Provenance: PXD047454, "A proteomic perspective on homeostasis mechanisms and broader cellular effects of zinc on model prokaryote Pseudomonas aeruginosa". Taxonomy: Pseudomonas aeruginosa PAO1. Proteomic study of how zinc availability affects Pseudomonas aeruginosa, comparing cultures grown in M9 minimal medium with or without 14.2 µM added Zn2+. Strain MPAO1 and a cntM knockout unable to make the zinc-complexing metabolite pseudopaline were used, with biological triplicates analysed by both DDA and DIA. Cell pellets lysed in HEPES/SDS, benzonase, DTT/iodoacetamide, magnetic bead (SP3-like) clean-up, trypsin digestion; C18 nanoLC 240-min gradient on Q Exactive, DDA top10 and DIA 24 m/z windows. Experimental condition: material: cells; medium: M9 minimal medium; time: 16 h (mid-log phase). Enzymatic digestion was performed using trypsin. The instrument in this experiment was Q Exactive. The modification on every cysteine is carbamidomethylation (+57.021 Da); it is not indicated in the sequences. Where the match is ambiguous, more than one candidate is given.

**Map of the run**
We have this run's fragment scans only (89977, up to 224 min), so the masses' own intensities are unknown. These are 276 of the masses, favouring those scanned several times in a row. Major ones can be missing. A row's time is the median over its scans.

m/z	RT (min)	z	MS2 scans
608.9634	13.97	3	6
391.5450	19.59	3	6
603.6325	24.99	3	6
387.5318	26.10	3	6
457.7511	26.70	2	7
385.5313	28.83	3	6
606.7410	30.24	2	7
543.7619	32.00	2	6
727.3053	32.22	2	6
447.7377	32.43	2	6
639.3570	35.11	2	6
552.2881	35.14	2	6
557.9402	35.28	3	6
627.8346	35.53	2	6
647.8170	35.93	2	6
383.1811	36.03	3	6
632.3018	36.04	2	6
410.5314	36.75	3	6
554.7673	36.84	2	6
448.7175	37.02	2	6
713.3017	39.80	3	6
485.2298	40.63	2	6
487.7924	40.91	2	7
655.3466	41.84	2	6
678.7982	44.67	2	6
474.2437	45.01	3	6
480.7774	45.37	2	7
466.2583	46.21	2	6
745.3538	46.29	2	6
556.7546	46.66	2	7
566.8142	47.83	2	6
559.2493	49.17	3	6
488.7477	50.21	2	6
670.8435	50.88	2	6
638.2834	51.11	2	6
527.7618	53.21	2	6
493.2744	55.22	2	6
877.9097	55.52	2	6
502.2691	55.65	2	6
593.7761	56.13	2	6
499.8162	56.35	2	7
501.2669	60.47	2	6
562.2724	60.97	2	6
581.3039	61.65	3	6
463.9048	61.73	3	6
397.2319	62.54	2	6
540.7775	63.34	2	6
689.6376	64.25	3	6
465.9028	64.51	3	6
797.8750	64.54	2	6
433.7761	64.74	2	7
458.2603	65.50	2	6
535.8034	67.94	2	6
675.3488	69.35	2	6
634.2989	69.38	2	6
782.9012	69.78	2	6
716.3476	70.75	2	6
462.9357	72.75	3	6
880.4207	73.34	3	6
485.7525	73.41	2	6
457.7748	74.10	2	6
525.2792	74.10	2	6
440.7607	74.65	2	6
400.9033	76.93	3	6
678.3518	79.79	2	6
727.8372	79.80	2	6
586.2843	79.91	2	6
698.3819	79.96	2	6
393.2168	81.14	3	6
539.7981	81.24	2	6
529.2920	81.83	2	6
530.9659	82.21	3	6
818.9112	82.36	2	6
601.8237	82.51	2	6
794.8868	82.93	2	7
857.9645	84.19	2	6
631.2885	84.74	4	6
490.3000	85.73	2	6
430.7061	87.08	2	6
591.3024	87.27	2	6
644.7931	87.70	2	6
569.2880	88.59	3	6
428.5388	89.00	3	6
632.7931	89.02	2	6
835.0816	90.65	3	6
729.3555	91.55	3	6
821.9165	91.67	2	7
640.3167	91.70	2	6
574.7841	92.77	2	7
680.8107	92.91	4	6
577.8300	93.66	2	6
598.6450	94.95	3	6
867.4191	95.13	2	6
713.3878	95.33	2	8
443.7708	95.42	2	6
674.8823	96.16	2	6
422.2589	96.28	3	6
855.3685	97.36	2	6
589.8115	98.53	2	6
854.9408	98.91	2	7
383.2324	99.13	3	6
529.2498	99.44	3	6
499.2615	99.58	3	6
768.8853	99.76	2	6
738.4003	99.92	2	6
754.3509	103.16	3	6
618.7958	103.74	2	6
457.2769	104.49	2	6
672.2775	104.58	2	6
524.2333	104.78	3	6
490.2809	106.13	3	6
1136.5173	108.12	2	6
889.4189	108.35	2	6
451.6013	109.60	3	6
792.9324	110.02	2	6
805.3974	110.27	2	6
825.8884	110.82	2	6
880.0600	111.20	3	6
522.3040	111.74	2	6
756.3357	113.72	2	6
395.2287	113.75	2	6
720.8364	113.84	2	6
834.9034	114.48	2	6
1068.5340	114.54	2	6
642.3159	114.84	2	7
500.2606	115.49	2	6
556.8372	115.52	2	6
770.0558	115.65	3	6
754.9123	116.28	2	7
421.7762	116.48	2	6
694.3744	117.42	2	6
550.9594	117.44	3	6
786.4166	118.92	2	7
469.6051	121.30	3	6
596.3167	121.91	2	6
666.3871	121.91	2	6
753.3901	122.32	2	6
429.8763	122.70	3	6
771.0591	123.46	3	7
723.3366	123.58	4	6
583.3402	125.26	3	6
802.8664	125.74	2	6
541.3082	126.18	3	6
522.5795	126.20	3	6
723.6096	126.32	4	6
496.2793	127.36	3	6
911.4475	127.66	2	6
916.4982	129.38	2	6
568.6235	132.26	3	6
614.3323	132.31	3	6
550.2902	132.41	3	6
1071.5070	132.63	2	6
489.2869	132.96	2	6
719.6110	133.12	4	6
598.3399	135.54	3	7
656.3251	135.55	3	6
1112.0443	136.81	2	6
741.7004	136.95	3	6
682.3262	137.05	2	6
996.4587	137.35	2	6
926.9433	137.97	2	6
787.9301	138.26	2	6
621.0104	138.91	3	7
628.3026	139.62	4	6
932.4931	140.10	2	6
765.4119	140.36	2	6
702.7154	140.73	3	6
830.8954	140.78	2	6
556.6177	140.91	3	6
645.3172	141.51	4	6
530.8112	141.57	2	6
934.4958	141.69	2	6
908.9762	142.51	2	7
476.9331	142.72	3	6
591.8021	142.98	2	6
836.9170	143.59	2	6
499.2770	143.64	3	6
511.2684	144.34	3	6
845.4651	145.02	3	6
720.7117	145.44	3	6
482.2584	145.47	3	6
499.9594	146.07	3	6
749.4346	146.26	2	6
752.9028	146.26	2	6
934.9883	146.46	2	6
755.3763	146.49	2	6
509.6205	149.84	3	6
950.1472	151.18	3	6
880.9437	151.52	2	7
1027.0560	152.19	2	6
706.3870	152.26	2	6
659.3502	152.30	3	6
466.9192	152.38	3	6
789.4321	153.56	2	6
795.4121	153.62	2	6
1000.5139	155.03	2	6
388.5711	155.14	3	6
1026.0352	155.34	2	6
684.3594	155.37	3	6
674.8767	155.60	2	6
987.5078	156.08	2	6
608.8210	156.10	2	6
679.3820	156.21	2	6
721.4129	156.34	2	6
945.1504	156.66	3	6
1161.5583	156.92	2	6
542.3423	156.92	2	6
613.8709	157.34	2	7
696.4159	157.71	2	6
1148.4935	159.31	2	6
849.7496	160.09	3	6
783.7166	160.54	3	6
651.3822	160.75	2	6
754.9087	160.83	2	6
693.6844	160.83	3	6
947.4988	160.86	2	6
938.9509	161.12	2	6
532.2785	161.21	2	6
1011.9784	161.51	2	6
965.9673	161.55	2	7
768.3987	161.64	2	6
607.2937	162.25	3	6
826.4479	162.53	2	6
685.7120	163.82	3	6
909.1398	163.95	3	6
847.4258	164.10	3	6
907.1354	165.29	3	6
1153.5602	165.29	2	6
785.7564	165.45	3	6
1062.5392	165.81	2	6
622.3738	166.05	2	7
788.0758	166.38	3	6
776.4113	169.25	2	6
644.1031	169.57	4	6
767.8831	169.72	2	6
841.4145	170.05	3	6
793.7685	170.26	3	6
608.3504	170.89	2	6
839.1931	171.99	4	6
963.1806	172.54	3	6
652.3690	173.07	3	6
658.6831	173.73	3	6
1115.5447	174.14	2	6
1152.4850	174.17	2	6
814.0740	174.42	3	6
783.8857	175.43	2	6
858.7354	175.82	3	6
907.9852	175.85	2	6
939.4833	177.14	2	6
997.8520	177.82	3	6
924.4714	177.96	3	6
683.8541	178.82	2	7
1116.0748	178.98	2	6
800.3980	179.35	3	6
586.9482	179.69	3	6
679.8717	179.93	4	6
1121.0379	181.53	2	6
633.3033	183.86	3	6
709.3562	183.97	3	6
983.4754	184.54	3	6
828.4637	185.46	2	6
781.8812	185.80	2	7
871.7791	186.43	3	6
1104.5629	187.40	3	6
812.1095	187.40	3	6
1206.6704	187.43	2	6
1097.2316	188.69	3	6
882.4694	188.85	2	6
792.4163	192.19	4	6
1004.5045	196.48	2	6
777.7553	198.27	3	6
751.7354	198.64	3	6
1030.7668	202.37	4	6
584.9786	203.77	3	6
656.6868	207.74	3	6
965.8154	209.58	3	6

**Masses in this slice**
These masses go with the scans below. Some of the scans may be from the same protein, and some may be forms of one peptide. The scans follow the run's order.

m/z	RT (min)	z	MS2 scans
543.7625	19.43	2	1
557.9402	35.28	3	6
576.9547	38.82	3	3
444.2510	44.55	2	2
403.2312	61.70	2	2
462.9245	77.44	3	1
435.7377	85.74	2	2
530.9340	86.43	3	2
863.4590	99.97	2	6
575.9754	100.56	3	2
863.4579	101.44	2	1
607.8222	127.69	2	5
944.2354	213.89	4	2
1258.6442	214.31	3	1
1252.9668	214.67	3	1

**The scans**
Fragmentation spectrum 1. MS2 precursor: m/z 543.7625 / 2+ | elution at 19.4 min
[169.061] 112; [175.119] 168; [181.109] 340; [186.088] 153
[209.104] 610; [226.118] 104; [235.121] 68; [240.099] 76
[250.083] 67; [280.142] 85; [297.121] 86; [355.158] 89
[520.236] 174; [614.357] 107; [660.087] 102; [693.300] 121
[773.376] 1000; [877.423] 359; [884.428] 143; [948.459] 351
Best hit: GQQPGVTEDR
Confidence: 0.90
Protein: Multidrug efflux outer membrane protein OprN (oprN, Q9I0Y7)
Peak assignments: 175.119 is y1, 520.236 is y4, 773.376 is y7, 186.088 is b2, 884.428 is y8-NH3, 169.061 is b2-NH3, 297.121 is b3-NH3, 226.118 is int QP

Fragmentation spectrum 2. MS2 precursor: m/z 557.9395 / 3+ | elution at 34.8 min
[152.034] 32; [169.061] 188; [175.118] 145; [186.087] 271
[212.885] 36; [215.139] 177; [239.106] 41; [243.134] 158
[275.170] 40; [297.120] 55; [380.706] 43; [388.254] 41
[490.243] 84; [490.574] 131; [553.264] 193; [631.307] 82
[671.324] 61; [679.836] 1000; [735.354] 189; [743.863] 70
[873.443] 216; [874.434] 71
Best hit: GQQPGVTEDRVNSER
Confidence: 0.90
Protein: Multidrug efflux outer membrane protein OprN (oprN, Q9I0Y7)
Peak assignments: 175.118 is y1, 380.706 is y6^2, 553.264 is y9^2, 631.307 is y11^2, 679.836 is y12^2, 743.863 is y13^2, 186.087 is b2, 671.324 is y12-NH3^2, 735.354 is y13-NH3^2, 169.061 is b2-NH3, 297.120 is b3-NH3

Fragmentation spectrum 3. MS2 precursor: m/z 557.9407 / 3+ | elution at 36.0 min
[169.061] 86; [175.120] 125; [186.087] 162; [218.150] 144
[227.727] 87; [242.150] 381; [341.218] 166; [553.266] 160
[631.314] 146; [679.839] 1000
Same precursor as scan 2. Shared peaks include scan 2's b2, y1, y9^2, y11^2 and y12^2.
Best hit: GQQPGVTEDRVNSER
Confidence: 0.90
Protein: Multidrug efflux outer membrane protein OprN (oprN, Q9I0Y7)
Peak assignments: 175.120 is y1, 553.266 is y9^2, 631.314 is y11^2, 679.839 is y12^2, 186.087 is b2, 169.061 is b2-NH3

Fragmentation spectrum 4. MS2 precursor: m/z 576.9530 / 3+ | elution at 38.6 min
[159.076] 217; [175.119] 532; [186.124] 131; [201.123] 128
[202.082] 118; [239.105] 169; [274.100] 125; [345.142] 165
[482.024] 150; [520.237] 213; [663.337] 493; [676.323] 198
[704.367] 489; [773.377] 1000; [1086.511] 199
Compared with scan 1, this peptide measures about 642.33 Da heavier. The peaks in common include scan 1's y1, y4 and y7.
Best hit: ASADIGKGQQPGVTEDR
Confidence: 0.90
Protein: Multidrug efflux outer membrane protein OprN (oprN, Q9I0Y7)
Peak assignments: 175.119 is y1, 520.237 is y4, 676.323 is y6, 773.377 is y7, 1086.511 is y10, 159.076 is b2, 345.142 is b4, 186.124 is int GK, 201.123 is int VT, 274.100 is int SAD

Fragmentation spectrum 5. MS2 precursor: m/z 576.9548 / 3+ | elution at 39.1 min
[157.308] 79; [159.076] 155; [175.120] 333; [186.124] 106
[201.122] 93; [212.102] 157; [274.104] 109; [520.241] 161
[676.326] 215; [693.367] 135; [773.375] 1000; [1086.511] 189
The same precursor as scan 4. The peaks in common include scan 4's b2, y1, y4, y6, y7 and y10.
Best hit: ASADIGKGQQPGVTEDR
Confidence: 0.90
Protein: Multidrug efflux outer membrane protein OprN (oprN, Q9I0Y7)
Peak assignments: 175.120 is y1, 520.241 is y4, 676.326 is y6, 773.375 is y7, 1086.511 is y10, 159.076 is b2, 212.102 is b3-H2O, 186.124 is int GK, 201.122 is int VT, 274.104 is int SAD

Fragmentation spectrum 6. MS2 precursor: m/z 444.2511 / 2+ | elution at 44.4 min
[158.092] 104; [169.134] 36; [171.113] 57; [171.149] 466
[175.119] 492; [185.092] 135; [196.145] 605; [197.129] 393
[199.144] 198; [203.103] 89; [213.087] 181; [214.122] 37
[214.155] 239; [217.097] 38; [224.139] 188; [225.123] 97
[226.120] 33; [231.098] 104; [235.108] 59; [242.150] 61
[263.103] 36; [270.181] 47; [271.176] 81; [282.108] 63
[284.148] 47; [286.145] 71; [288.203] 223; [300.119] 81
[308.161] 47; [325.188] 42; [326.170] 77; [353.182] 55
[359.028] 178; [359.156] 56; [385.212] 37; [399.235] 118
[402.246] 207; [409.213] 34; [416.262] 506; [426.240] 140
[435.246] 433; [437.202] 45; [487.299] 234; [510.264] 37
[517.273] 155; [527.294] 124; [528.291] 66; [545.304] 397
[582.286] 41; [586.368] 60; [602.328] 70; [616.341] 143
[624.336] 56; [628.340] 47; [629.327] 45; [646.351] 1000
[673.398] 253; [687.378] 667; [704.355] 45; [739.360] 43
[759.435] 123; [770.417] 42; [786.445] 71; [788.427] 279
Best hit: QLTEQLR
Confidence: 0.99
Protein: Multidrug efflux outer membrane protein OprN (oprN, Q9I0Y7)
Peak assignments: 175.119 is y1, 288.203 is y2, 416.262 is y3, 545.304 is y4, 646.351 is y5, 759.435 is y6, 242.150 is b2, 158.092 is y1-NH3, 271.176 is y2-NH3, 399.235 is y3-NH3, 527.294 is y4-H2O, 628.340 is y5-H2O, 629.327 is y5-NH3, 224.139 is b2-H2O, 225.123 is b2-NH3, 325.188 is b3-H2O, 326.170 is b3-NH3, 582.286 is b5-H2O, 214.155 is a2, 435.246 is prec-H2O^2, 203.103 is int TE-CO, 213.087 is int TE-H2O, 231.098 is int TE, 359.156 is int TEQ
Further peaks fit a co-eluting peptide: VVAVDVQR, charge 2, m/z 443.26; its peaks: 199.144 is b2, 270.181 is b3, 402.246 is y3, 517.273 is y4, 616.341 is y5, 687.378 is y6, 786.445 is y7

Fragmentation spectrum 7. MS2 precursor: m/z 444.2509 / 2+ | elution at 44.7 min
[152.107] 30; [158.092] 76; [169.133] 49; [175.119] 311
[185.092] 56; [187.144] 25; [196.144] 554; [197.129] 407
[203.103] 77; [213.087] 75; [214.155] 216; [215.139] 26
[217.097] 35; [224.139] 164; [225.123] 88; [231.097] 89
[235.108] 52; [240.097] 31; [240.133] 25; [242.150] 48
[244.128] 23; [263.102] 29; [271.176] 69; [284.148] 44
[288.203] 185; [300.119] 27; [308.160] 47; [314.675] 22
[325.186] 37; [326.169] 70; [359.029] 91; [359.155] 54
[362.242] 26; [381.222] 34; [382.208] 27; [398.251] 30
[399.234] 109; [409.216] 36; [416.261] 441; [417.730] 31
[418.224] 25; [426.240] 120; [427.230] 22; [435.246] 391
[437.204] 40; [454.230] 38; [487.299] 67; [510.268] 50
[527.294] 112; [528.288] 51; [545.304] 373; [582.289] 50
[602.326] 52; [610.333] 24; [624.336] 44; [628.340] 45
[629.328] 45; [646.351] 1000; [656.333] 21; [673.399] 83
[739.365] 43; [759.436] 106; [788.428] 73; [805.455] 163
Same precursor as scan 6 and at about the same time. The peaks in common include that scan's b2, y1, y2, y3, y4, y5 and y6.
Best hit: QLTEQLR
Confidence: 0.99
Protein: Multidrug efflux outer membrane protein OprN (oprN, Q9I0Y7)
Peak assignments: 175.119 is y1, 288.203 is y2, 416.261 is y3, 545.304 is y4, 646.351 is y5, 759.436 is y6, 242.150 is b2, 158.092 is y1-NH3, 271.176 is y2-NH3, 398.251 is y3-H2O, 399.234 is y3-NH3, 527.294 is y4-H2O, 628.340 is y5-H2O, 629.328 is y5-NH3, 314.675 is y5-H2O^2, 224.139 is b2-H2O, 225.123 is b2-NH3, 325.186 is b3-H2O, 326.169 is b3-NH3, 454.230 is b4-H2O, 582.289 is b5-H2O, 214.155 is a2, 435.246 is prec-H2O^2, 187.144 is int LT-CO, 197.129 is int LT-H2O, 203.103 is int TE-CO, 213.087 is int TE-H2O, 215.139 is int LT, 231.097 is int TE, 359.155 is int TEQ

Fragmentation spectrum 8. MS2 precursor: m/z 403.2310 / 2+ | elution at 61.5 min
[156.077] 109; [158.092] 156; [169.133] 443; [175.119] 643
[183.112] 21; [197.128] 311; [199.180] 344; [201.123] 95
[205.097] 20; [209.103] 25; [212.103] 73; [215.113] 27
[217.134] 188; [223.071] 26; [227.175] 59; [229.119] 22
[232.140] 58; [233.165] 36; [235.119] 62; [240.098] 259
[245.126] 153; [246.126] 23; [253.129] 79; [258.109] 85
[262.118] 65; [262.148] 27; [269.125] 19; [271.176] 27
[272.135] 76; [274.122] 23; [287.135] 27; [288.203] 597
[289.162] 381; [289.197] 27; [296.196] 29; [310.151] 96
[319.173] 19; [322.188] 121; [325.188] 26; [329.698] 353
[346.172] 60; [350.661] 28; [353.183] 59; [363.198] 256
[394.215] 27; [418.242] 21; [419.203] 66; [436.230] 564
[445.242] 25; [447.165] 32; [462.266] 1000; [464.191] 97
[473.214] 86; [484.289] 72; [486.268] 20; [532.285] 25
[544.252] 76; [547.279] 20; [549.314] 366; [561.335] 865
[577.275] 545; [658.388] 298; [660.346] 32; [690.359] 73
Best hit: FPVVTSR
Confidence: 0.99
Protein: Multidrug efflux outer membrane protein OprN (oprN, Q9I0Y7)
Peak assignments: 175.119 is y1, 262.148 is y2, 363.198 is y3, 462.266 is y4, 561.335 is y5, 658.388 is y6, 329.698 is y6^2, 245.126 is b2, 158.092 is y1-NH3, 346.172 is y3-NH3, 445.242 is y4-NH3, 217.134 is a2, 169.133 is int PV-CO, 183.112 is int VT-H2O, 197.128 is int PV, 201.123 is int VT, 296.196 is int PVV

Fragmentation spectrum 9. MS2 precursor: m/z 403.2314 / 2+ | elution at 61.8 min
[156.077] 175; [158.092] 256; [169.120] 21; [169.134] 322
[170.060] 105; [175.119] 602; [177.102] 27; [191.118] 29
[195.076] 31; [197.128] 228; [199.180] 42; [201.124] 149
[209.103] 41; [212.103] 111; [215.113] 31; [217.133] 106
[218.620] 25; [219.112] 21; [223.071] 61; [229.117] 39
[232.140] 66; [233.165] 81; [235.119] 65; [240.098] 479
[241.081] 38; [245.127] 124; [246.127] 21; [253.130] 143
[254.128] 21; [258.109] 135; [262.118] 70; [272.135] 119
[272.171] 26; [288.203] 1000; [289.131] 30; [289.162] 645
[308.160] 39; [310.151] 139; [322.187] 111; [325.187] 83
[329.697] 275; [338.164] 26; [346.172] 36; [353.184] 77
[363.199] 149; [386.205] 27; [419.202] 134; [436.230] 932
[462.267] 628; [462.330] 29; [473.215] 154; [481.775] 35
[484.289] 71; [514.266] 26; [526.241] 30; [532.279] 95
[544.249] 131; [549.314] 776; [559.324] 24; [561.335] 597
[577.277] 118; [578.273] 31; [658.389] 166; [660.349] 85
The same precursor as scan 8 and at about the same time. Shared peaks include that scan's b2, y1, y3, y4, y5, y6 and y6^2.
Best hit: FPVVTSR
Confidence: 0.98
Protein: Multidrug efflux outer membrane protein OprN (oprN, Q9I0Y7)
Peak assignments: 175.119 is y1, 363.199 is y3, 462.267 is y4, 561.335 is y5, 658.389 is y6, 329.697 is y6^2, 245.127 is b2, 158.092 is y1-NH3, 346.172 is y3-NH3, 217.133 is a2

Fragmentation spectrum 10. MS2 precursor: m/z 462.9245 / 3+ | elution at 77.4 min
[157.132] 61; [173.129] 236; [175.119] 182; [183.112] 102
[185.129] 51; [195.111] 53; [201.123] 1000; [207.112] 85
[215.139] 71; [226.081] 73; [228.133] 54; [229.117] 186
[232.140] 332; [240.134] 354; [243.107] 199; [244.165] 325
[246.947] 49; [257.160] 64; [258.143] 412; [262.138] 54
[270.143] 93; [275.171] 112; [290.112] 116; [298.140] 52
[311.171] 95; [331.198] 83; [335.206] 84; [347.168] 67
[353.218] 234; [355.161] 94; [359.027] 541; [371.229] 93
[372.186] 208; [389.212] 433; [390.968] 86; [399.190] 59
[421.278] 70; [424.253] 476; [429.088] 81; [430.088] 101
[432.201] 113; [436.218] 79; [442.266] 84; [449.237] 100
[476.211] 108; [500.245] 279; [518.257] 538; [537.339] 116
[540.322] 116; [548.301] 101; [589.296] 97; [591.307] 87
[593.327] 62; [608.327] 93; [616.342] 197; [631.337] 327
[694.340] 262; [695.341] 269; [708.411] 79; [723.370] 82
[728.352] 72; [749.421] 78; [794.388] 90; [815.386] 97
Best hit: EKIALSNLENQK
Confidence: 0.99
Protein: Multidrug efflux outer membrane protein OprN (oprN, Q9I0Y7)
Peak assignments: 275.171 is y2, 389.212 is y3, 195.111 is y3^2, 518.257 is y4, 631.337 is y5, 258.143 is b2, 371.229 is b3, 442.266 is b4, 257.160 is y2-H2O, 372.186 is y3-NH3, 500.245 is y4-H2O, 728.352 is y6-NH3, 815.386 is y7-NH3, 240.134 is b2-H2O, 353.218 is b3-H2O, 424.253 is b4-H2O, 537.339 is b5-H2O

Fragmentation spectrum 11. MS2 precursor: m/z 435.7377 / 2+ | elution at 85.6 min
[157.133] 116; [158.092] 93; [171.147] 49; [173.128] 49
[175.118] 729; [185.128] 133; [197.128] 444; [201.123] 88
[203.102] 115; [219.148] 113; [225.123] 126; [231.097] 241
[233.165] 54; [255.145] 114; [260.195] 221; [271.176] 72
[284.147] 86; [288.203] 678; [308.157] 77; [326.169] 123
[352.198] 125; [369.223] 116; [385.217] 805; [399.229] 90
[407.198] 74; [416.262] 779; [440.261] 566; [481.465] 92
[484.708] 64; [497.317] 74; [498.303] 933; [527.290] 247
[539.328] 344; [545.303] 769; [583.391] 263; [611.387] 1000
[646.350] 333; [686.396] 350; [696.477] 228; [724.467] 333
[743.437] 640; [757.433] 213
Against scan 7, the neutral mass is about 17.03 Da lighter. Recurring here: that scan's y1, y2, y3, y4 and y5. Shifted by that mass: scan 7's b2 to 225.123.
Best hit: [Gln->pyro-Glu]-QLTEQLR
Confidence: 0.99
Protein: Multidrug efflux outer membrane protein OprN (oprN, Q9I0Y7)
Peak assignments: 175.118 is y1, 288.203 is y2, 416.262 is y3, 545.303 is y4, 646.350 is y5, 225.123 is b2, 326.169 is b3, 158.092 is y1-NH3, 271.176 is y2-NH3, 527.290 is y4-H2O, 308.157 is b3-H2O, 197.128 is a2

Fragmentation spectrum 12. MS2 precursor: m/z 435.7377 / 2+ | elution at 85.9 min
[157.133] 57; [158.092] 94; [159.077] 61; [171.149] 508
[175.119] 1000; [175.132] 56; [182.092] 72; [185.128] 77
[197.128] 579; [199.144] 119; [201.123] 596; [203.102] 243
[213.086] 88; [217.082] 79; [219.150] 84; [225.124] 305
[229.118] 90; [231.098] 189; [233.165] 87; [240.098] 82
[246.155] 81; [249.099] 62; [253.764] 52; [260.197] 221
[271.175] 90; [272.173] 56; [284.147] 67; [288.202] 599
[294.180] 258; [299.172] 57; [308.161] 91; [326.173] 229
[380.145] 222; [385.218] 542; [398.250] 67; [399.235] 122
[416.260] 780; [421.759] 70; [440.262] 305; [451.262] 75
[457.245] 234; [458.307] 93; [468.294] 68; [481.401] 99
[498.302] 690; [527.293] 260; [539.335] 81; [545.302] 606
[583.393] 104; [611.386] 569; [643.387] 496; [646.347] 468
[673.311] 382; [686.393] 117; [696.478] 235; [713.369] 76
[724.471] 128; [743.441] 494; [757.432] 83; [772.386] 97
The same precursor as scan 11 and at about the same time. The peaks in common include scan 11's b2, b3, y1, y2, y3, y4 and y5.
Best hit: [Gln->pyro-Glu]-QLTEQLR
Confidence: 0.99
Protein: Multidrug efflux outer membrane protein OprN (oprN, Q9I0Y7)
Peak assignments: 175.119 is y1, 288.202 is y2, 416.260 is y3, 545.302 is y4, 646.347 is y5, 225.124 is b2, 326.173 is b3, 158.092 is y1-NH3, 271.175 is y2-NH3, 398.250 is y3-H2O, 399.235 is y3-NH3, 527.293 is y4-H2O, 308.161 is b3-H2O, 197.128 is a2

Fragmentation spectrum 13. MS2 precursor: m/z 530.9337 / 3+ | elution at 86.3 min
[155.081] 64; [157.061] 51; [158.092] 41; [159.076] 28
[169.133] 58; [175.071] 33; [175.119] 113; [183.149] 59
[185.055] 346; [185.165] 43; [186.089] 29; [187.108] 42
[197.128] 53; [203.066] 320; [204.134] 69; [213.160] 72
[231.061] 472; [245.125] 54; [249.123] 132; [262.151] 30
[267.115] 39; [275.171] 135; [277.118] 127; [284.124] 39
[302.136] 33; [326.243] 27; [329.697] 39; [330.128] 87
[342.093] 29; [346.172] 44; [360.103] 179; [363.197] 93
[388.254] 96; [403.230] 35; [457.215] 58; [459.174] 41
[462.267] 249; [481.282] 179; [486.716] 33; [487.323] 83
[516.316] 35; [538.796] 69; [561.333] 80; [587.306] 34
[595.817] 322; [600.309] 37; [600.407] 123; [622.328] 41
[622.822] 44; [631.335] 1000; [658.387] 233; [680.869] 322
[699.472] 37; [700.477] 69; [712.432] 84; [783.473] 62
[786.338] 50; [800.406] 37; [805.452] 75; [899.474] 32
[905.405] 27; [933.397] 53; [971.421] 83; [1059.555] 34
Against scan 9, the neutral mass is about 785.33 Da heavier. Recurring here: scan 9's y1, y3, y4, y5, y6 and y6^2.
Best hit: DDVANDRFPVVTSR
Confidence: 0.99
Protein: Multidrug efflux outer membrane protein OprN (oprN, Q9I0Y7)
Peak assignments: 175.119 is y1, 262.151 is y2, 363.197 is y3, 462.267 is y4, 561.333 is y5, 658.387 is y6, 329.697 is y6^2, 805.452 is y7, 403.230 is y7^2, 481.282 is y8^2, 538.796 is y9^2, 595.817 is y10^2, 631.335 is y11^2, 680.869 is y12^2, 231.061 is b2, 330.128 is b3, 786.338 is b7, 933.397 is b8, 158.092 is y1-NH3, 245.125 is y2-NH3, 346.172 is y3-NH3, 1059.555 is y9-NH3, 587.306 is y10-NH3^2, 622.328 is y11-H2O^2, 622.822 is y11-NH3^2, 203.066 is a2, 302.136 is a3, 905.405 is a8, 169.133 is int PV-CO, 186.089 is int AN, 197.128 is int PV, 457.215 is int ANDR
Further peaks fit a co-eluting peptide: DDEVIVIAGK, charge 2, m/z 529.79; its peaks: 204.134 is y2, 275.171 is y3, 360.103 is b3, 388.254 is y4, 459.174 is b4, 487.323 is y5, 600.407 is y6, 699.472 is y7

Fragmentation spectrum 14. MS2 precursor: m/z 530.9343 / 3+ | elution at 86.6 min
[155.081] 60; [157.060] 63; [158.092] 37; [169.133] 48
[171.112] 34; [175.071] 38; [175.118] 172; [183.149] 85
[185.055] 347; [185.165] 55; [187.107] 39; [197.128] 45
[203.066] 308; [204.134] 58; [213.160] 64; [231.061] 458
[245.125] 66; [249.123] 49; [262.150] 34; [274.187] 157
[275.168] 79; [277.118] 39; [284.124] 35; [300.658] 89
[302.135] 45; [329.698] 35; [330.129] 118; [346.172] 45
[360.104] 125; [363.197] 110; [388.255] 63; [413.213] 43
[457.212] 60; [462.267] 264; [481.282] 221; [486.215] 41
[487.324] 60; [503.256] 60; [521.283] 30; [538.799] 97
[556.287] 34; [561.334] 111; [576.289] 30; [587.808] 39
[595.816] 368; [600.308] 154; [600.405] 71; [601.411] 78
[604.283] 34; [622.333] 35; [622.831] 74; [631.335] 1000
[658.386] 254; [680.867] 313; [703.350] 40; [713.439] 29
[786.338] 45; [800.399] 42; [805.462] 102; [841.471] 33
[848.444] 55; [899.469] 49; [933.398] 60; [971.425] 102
The same precursor as scan 13 and at about the same time. Shared peaks include that scan's y6, y6^2, y7, y8^2, y9^2, y10^2, y11^2 and y12^2.
Best hit: DDVANDRFPVVTSR
Confidence: 0.99
Protein: Multidrug efflux outer membrane protein OprN (oprN, Q9I0Y7)
Peak assignments: 175.118 is y1, 262.150 is y2, 363.197 is y3, 462.267 is y4, 561.334 is y5, 658.386 is y6, 329.698 is y6^2, 805.462 is y7, 481.282 is y8^2, 538.799 is y9^2, 595.816 is y10^2, 631.335 is y11^2, 680.867 is y12^2, 231.061 is b2, 330.129 is b3, 786.338 is b7, 933.398 is b8, 158.092 is y1-NH3, 245.125 is y2-NH3, 346.172 is y3-NH3, 622.333 is y11-H2O^2, 203.066 is a2, 302.135 is a3, 169.133 is int PV-CO, 171.112 is int VA, 197.128 is int PV, 457.212 is int ANDR
Further peaks fit a co-eluting peptide: DDEVIVIAGK, charge 2, m/z 529.79; its peaks: 204.134 is y2, 360.104 is b3, 388.255 is y4, 487.324 is y5, 600.405 is y6

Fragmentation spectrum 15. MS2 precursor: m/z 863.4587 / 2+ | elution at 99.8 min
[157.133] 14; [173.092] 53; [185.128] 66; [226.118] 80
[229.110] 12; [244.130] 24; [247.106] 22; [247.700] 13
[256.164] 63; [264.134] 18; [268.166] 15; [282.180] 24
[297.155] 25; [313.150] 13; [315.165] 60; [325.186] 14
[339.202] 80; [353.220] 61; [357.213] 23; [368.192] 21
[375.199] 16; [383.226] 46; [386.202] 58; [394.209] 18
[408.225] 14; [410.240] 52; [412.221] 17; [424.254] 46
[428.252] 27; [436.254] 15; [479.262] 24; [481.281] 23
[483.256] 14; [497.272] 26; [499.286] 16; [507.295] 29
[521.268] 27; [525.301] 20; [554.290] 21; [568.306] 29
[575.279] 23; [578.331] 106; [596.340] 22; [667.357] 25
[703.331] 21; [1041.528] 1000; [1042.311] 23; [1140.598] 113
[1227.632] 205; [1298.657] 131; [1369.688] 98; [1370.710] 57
Best hit: LAATAASVPQLQAEAER
Confidence: 0.99
Protein: Multidrug efflux outer membrane protein OprN (oprN, Q9I0Y7)
Peak assignments: 375.199 is y3, 575.279 is y5, 703.331 is y6, 1041.528 is y9, 521.268 is y9^2, 1140.598 is y10, 1227.632 is y11, 1298.657 is y12, 1369.688 is y13, 185.128 is b2, 256.164 is b3, 357.213 is b4, 428.252 is b5, 499.286 is b6, 339.202 is b4-H2O, 410.240 is b5-H2O, 481.281 is b6-H2O, 568.306 is b7-H2O, 157.133 is a2, 173.092 is int AT, 226.118 is int PQ, 244.130 is int AAT, 315.165 is int AATA, 325.186 is int VPQ, 412.221 is int SVPQ

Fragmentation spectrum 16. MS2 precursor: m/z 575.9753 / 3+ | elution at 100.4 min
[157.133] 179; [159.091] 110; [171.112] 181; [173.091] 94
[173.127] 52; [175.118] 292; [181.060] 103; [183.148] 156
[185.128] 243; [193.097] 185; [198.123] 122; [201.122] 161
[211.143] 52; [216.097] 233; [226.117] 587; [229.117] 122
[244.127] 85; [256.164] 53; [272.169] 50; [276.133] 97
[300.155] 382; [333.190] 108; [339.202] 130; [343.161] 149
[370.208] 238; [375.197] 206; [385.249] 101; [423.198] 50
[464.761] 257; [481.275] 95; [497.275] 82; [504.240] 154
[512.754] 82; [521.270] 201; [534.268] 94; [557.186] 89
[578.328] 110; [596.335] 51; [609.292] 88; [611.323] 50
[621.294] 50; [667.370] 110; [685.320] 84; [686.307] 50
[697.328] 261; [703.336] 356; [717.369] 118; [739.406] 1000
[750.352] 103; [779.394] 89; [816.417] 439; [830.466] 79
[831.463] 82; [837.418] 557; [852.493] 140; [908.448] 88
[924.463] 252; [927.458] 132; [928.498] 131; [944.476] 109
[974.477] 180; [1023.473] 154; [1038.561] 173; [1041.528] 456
Same neutral mass as scan 15, at another charge. Recurring here: scan 15's b2, b3, y3, y6, y9 and y9^2.
Best hit: LAATAASVPQLQAEAER
Confidence: 0.99
Protein: Multidrug efflux outer membrane protein OprN (oprN, Q9I0Y7)
Peak assignments: 175.118 is y1, 375.197 is y3, 504.240 is y4, 703.336 is y6, 816.417 is y7, 944.476 is y8, 1041.528 is y9, 521.270 is y9^2, 185.128 is b2, 256.164 is b3, 685.320 is y6-H2O, 686.307 is y6-NH3, 927.458 is y8-NH3, 512.754 is y9-NH3^2, 339.202 is b4-H2O, 481.275 is b6-H2O, 667.370 is b8-H2O, 157.133 is a2, 226.117 is int AAT-H2O, 244.127 is int AAT, 370.208 is int QLQ
Further peaks fit a co-eluting peptide: VENIYMIDR, charge 2, m/z 576.79; its peaks: 229.117 is b2, 343.161 is b3, 534.268 is y4, 697.328 is y5, 750.352 is b6, 924.463 is y7

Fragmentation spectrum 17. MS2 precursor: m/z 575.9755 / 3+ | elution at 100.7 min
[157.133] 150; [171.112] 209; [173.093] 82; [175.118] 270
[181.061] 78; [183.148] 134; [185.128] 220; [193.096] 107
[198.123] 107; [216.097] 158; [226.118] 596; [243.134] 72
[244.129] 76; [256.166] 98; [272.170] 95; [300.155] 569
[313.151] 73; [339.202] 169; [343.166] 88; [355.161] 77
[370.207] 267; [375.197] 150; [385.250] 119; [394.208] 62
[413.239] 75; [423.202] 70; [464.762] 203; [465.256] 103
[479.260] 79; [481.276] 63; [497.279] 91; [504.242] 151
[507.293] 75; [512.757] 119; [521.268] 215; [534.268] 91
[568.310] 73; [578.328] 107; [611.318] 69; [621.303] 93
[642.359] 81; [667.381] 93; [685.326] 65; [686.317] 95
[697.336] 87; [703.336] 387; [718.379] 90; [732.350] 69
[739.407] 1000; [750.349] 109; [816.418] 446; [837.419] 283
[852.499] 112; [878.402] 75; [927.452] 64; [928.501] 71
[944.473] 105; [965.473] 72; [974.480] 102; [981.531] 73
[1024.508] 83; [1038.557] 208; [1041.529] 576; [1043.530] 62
Same precursor as scan 16 and at about the same time. Shared peaks include that scan's y1, y3, y4, y6, y7, y8, y9 and y9^2.
Best hit: LAATAASVPQLQAEAER
Confidence: 0.99
Protein: Multidrug efflux outer membrane protein OprN (oprN, Q9I0Y7)
Peak assignments: 175.118 is y1, 375.197 is y3, 504.242 is y4, 703.336 is y6, 816.418 is y7, 944.473 is y8, 1041.529 is y9, 521.268 is y9^2, 185.128 is b2, 256.166 is b3, 685.326 is y6-H2O, 343.166 is y6-H2O^2, 927.452 is y8-NH3, 1024.508 is y9-NH3, 512.757 is y9-NH3^2, 339.202 is b4-H2O, 481.276 is b6-H2O, 568.310 is b7-H2O, 667.381 is b8-H2O, 157.133 is a2, 226.118 is int AAT-H2O, 244.129 is int AAT, 370.207 is int QLQ

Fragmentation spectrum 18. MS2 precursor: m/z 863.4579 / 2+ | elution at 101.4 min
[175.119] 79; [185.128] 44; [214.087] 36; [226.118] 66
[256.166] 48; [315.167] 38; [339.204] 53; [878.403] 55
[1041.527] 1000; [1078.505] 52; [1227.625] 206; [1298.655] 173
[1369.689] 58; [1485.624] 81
The same precursor as scan 15, but 2 min later. Shared peaks include scan 15's b2, b3, y9, y11, y12 and y13.
Best hit: LAATAASVPQLQAEAER
Confidence: 0.90
Protein: Multidrug efflux outer membrane protein OprN (oprN, Q9I0Y7)
Peak assignments: 175.119 is y1, 1041.527 is y9, 1227.625 is y11, 1298.655 is y12, 1369.689 is y13, 185.128 is b2, 256.166 is b3, 339.204 is b4-H2O, 226.118 is int PQ, 315.167 is int AATA

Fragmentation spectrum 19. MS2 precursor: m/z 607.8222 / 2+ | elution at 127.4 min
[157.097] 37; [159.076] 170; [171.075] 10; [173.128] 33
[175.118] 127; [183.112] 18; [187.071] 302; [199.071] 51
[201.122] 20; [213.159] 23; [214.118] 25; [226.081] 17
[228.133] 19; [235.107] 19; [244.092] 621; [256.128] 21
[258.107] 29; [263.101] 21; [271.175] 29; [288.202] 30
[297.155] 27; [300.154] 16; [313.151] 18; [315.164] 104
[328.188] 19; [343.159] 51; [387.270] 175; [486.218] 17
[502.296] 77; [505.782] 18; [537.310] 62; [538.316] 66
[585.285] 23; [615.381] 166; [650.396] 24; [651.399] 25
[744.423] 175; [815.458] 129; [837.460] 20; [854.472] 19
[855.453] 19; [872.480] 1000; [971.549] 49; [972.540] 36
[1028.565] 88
Best hit: DAGVGAELDVLR
Confidence: 0.99
Protein: Multidrug efflux outer membrane protein OprN (oprN, Q9I0Y7)
Peak assignments: 175.118 is y1, 288.202 is y2, 387.270 is y3, 502.296 is y4, 615.381 is y5, 744.423 is y6, 815.458 is y7, 872.480 is y8, 971.549 is y9, 1028.565 is y10, 187.071 is b2, 244.092 is b3, 343.159 is b4, 271.175 is y2-NH3, 854.472 is y8-H2O, 855.453 is y8-NH3, 505.782 is y10-H2O^2, 226.081 is b3-H2O, 159.076 is a2, 315.164 is a4, 157.097 is int GV, 213.159 is int VL, 214.118 is int GVG, 228.133 is int AGV, 258.107 is int GAE, 328.188 is int LDV

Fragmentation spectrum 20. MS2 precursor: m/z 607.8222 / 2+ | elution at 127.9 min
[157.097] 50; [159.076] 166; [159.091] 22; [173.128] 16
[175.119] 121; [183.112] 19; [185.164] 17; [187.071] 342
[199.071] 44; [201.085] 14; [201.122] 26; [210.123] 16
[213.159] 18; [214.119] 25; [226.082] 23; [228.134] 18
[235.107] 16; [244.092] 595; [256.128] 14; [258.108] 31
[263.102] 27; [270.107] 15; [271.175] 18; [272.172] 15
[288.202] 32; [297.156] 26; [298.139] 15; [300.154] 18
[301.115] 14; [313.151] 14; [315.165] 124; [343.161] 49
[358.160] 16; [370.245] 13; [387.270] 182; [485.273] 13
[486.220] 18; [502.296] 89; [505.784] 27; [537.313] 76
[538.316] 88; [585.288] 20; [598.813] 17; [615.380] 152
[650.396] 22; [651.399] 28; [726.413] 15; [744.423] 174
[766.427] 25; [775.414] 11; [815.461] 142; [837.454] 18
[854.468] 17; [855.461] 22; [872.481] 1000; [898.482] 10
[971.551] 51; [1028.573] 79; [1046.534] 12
Same precursor as scan 19. Recurring here: that scan's y3, y4, y5, y6, y7, y8, y9 and y10.
Best hit: DAGVGAELDVLR
Confidence: 0.99
Protein: Multidrug efflux outer membrane protein OprN (oprN, Q9I0Y7)
Peak assignments: 175.119 is y1, 288.202 is y2, 387.270 is y3, 502.296 is y4, 615.380 is y5, 744.423 is y6, 815.461 is y7, 872.481 is y8, 971.551 is y9, 1028.573 is y10, 187.071 is b2, 244.092 is b3, 343.161 is b4, 271.175 is y2-NH3, 370.245 is y3-NH3, 485.273 is y4-NH3, 726.413 is y6-H2O, 854.468 is y8-H2O, 855.461 is y8-NH3, 505.784 is y10-H2O^2, 226.082 is b3-H2O, 159.076 is a2, 315.165 is a4, 598.813 is prec-H2O^2, 157.097 is int GV, 185.164 is int VL-CO, 201.085 is int AE, 213.159 is int VL, 214.119 is int GVG, 228.134 is int AGV, 258.108 is int GAE, 358.160 is int ELD

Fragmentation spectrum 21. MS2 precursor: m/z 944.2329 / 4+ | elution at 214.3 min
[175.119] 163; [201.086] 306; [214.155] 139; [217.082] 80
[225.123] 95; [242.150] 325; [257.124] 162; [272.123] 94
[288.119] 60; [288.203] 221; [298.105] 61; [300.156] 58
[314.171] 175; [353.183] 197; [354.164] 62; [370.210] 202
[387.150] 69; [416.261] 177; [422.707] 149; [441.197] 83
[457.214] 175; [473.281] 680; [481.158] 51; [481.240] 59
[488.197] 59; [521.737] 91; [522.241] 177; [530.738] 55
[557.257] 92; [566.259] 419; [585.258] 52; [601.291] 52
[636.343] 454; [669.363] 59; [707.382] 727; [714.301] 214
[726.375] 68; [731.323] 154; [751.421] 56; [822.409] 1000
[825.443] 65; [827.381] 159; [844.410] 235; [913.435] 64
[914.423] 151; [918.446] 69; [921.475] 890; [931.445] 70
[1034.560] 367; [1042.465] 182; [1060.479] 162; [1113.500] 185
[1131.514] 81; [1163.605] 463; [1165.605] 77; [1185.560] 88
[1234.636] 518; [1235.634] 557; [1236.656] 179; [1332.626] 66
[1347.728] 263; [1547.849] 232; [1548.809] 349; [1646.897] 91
Best hit: QLESSDALSEAAEADLQQLQVSLIAELVDAYGQLR
Confidence: 0.99
Protein: Multidrug efflux outer membrane protein OprN (oprN, Q9I0Y7)
Peak assignments: 175.119 is y1, 288.203 is y2, 416.261 is y3, 473.281 is y4, 636.343 is y5, 707.382 is y6, 822.409 is y7, 921.475 is y8, 1034.560 is y9, 1163.605 is y10, 1234.636 is y11, 1347.728 is y12, 1547.849 is y14, 1646.897 is y15, 242.150 is b2, 731.323 is b7, 844.410 is b8, 931.445 is b9, 1060.479 is b10, 1131.514 is b11, 1548.809 is y29-H2O^2, 225.123 is b2-NH3, 353.183 is b3-H2O, 354.164 is b3-NH3, 441.197 is b4-NH3, 714.301 is b7-NH3, 827.381 is b8-NH3, 913.435 is b9-H2O, 1042.465 is b10-H2O, 1113.500 is b11-H2O, 214.155 is a2, 201.086 is int EA, 217.082 is int ES, 257.124 is int QQ, 272.123 is int EAA, 288.119 is int SEA, 300.156 is int DAL, 314.171 is int IAE, 370.210 is int LQQ, 387.150 is int AEAD, 1235.634 is y11 iso1

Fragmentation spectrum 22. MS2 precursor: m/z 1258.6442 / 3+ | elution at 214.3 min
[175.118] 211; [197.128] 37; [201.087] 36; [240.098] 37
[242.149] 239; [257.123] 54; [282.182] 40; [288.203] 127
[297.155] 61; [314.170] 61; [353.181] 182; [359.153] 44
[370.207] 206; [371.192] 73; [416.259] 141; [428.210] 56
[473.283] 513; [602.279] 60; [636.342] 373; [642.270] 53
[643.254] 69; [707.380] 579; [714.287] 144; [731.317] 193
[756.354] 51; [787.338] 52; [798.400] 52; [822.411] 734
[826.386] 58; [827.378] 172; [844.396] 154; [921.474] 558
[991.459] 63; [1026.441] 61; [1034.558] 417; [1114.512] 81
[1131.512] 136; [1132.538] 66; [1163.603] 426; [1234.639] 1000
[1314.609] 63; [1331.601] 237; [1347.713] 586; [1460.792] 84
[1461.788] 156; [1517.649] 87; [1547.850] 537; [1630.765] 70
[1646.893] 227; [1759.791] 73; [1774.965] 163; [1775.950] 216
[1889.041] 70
Same neutral mass as scan 21, in a different charge state and at about the same time. The peaks in common include that scan's y7, y8, y9, y10, y11, y12, y14 and y15.
Best hit: QLESSDALSEAAEADLQQLQVSLIAELVDAYGQLR
Confidence: 0.99
Protein: Multidrug efflux outer membrane protein OprN (oprN, Q9I0Y7)
Peak assignments: 175.118 is y1, 288.203 is y2, 416.259 is y3, 473.283 is y4, 636.342 is y5, 707.380 is y6, 822.411 is y7, 921.474 is y8, 1034.558 is y9, 1163.603 is y10, 1234.639 is y11, 1347.713 is y12, 1460.792 is y13, 1547.850 is y14, 1646.893 is y15, 1774.965 is y16, 242.149 is b2, 371.192 is b3, 731.317 is b7, 844.396 is b8, 1131.512 is b11, 1331.601 is b13, 1517.649 is b15, 1630.765 is b16, 353.181 is b3-H2O, 642.270 is b6-H2O, 643.254 is b6-NH3, 714.287 is b7-NH3, 826.386 is b8-H2O, 827.378 is b8-NH3, 201.087 is int EA, 257.123 is int QQ, 314.170 is int IAE, 359.153 is int SEAA, 370.207 is int LQQ, 428.210 is int ADLQ

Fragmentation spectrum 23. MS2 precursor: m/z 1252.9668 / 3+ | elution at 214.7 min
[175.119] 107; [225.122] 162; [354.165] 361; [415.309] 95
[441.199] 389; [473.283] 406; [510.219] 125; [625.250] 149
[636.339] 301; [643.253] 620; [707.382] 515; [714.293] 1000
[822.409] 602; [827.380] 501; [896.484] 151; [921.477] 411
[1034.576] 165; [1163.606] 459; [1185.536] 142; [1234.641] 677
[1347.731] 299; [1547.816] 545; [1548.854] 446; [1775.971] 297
Against scan 21, the neutral mass is about 17.02 Da lighter. Recurring here: that scan's y6, y7, y8, y9, y10, y11, y12 and y14. Moved by the same mass: that scan's b2 to 225.122, b7 to 714.293, b8 to 827.380.
Best hit: [Gln->pyro-Glu]-QLESSDALSEAAEADLQQLQVSLIAELVDAYGQLR
Confidence: 0.99
Protein: Multidrug efflux outer membrane protein OprN (oprN, Q9I0Y7)
Peak assignments: 175.119 is y1, 473.283 is y4, 636.339 is y5, 707.382 is y6, 822.409 is y7, 921.477 is y8, 1034.576 is y9, 1163.606 is y10, 1234.641 is y11, 1347.731 is y12, 1547.816 is y14, 225.122 is b2, 354.165 is b3, 441.199 is b4, 643.253 is b6, 714.293 is b7, 827.380 is b8, 1185.536 is b12, 510.219 is b5-H2O, 625.250 is b6-H2O

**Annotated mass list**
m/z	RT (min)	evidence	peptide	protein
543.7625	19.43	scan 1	GQQPGVTEDR	oprN
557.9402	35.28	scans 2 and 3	GQQPGVTEDRVNSER	oprN
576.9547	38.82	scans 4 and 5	ASADIGKGQQPGVTEDR	oprN
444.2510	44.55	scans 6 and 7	QLTEQLR	oprN
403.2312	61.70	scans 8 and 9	FPVVTSR	oprN
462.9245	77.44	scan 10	EKIALSNLENQK	oprN
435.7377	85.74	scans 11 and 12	[Gln->pyro-Glu]-QLTEQLR	oprN
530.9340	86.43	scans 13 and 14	DDVANDRFPVVTSR	oprN
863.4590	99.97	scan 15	LAATAASVPQLQAEAER	oprN
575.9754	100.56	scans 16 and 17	LAATAASVPQLQAEAER	oprN
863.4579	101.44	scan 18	LAATAASVPQLQAEAER	oprN
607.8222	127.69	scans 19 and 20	DAGVGAELDVLR	oprN
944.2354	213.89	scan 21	QLESSDALSEAAEADLQQLQVSLIAELVDAYGQLR	oprN
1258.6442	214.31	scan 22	QLESSDALSEAAEADLQQLQVSLIAELVDAYGQLR	oprN
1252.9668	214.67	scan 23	[Gln->pyro-Glu]-QLESSDALSEAAEADLQQLQVSLIAELVDAYGQLR	oprN

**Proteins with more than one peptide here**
- Scans 1, 2, 3, 4, 5, 6, 7, 8, 9, 10, 11, 12, 13, 14, 15, 16, 17, 18, 19, 20, 21, 22 and 23: 10 peptides of Multidrug efflux outer membrane protein OprN (oprN, Q9I0Y7). These scans cover residues 97-132, 152-186, 192-203, 207-225 and 230-246 of its 472 residues.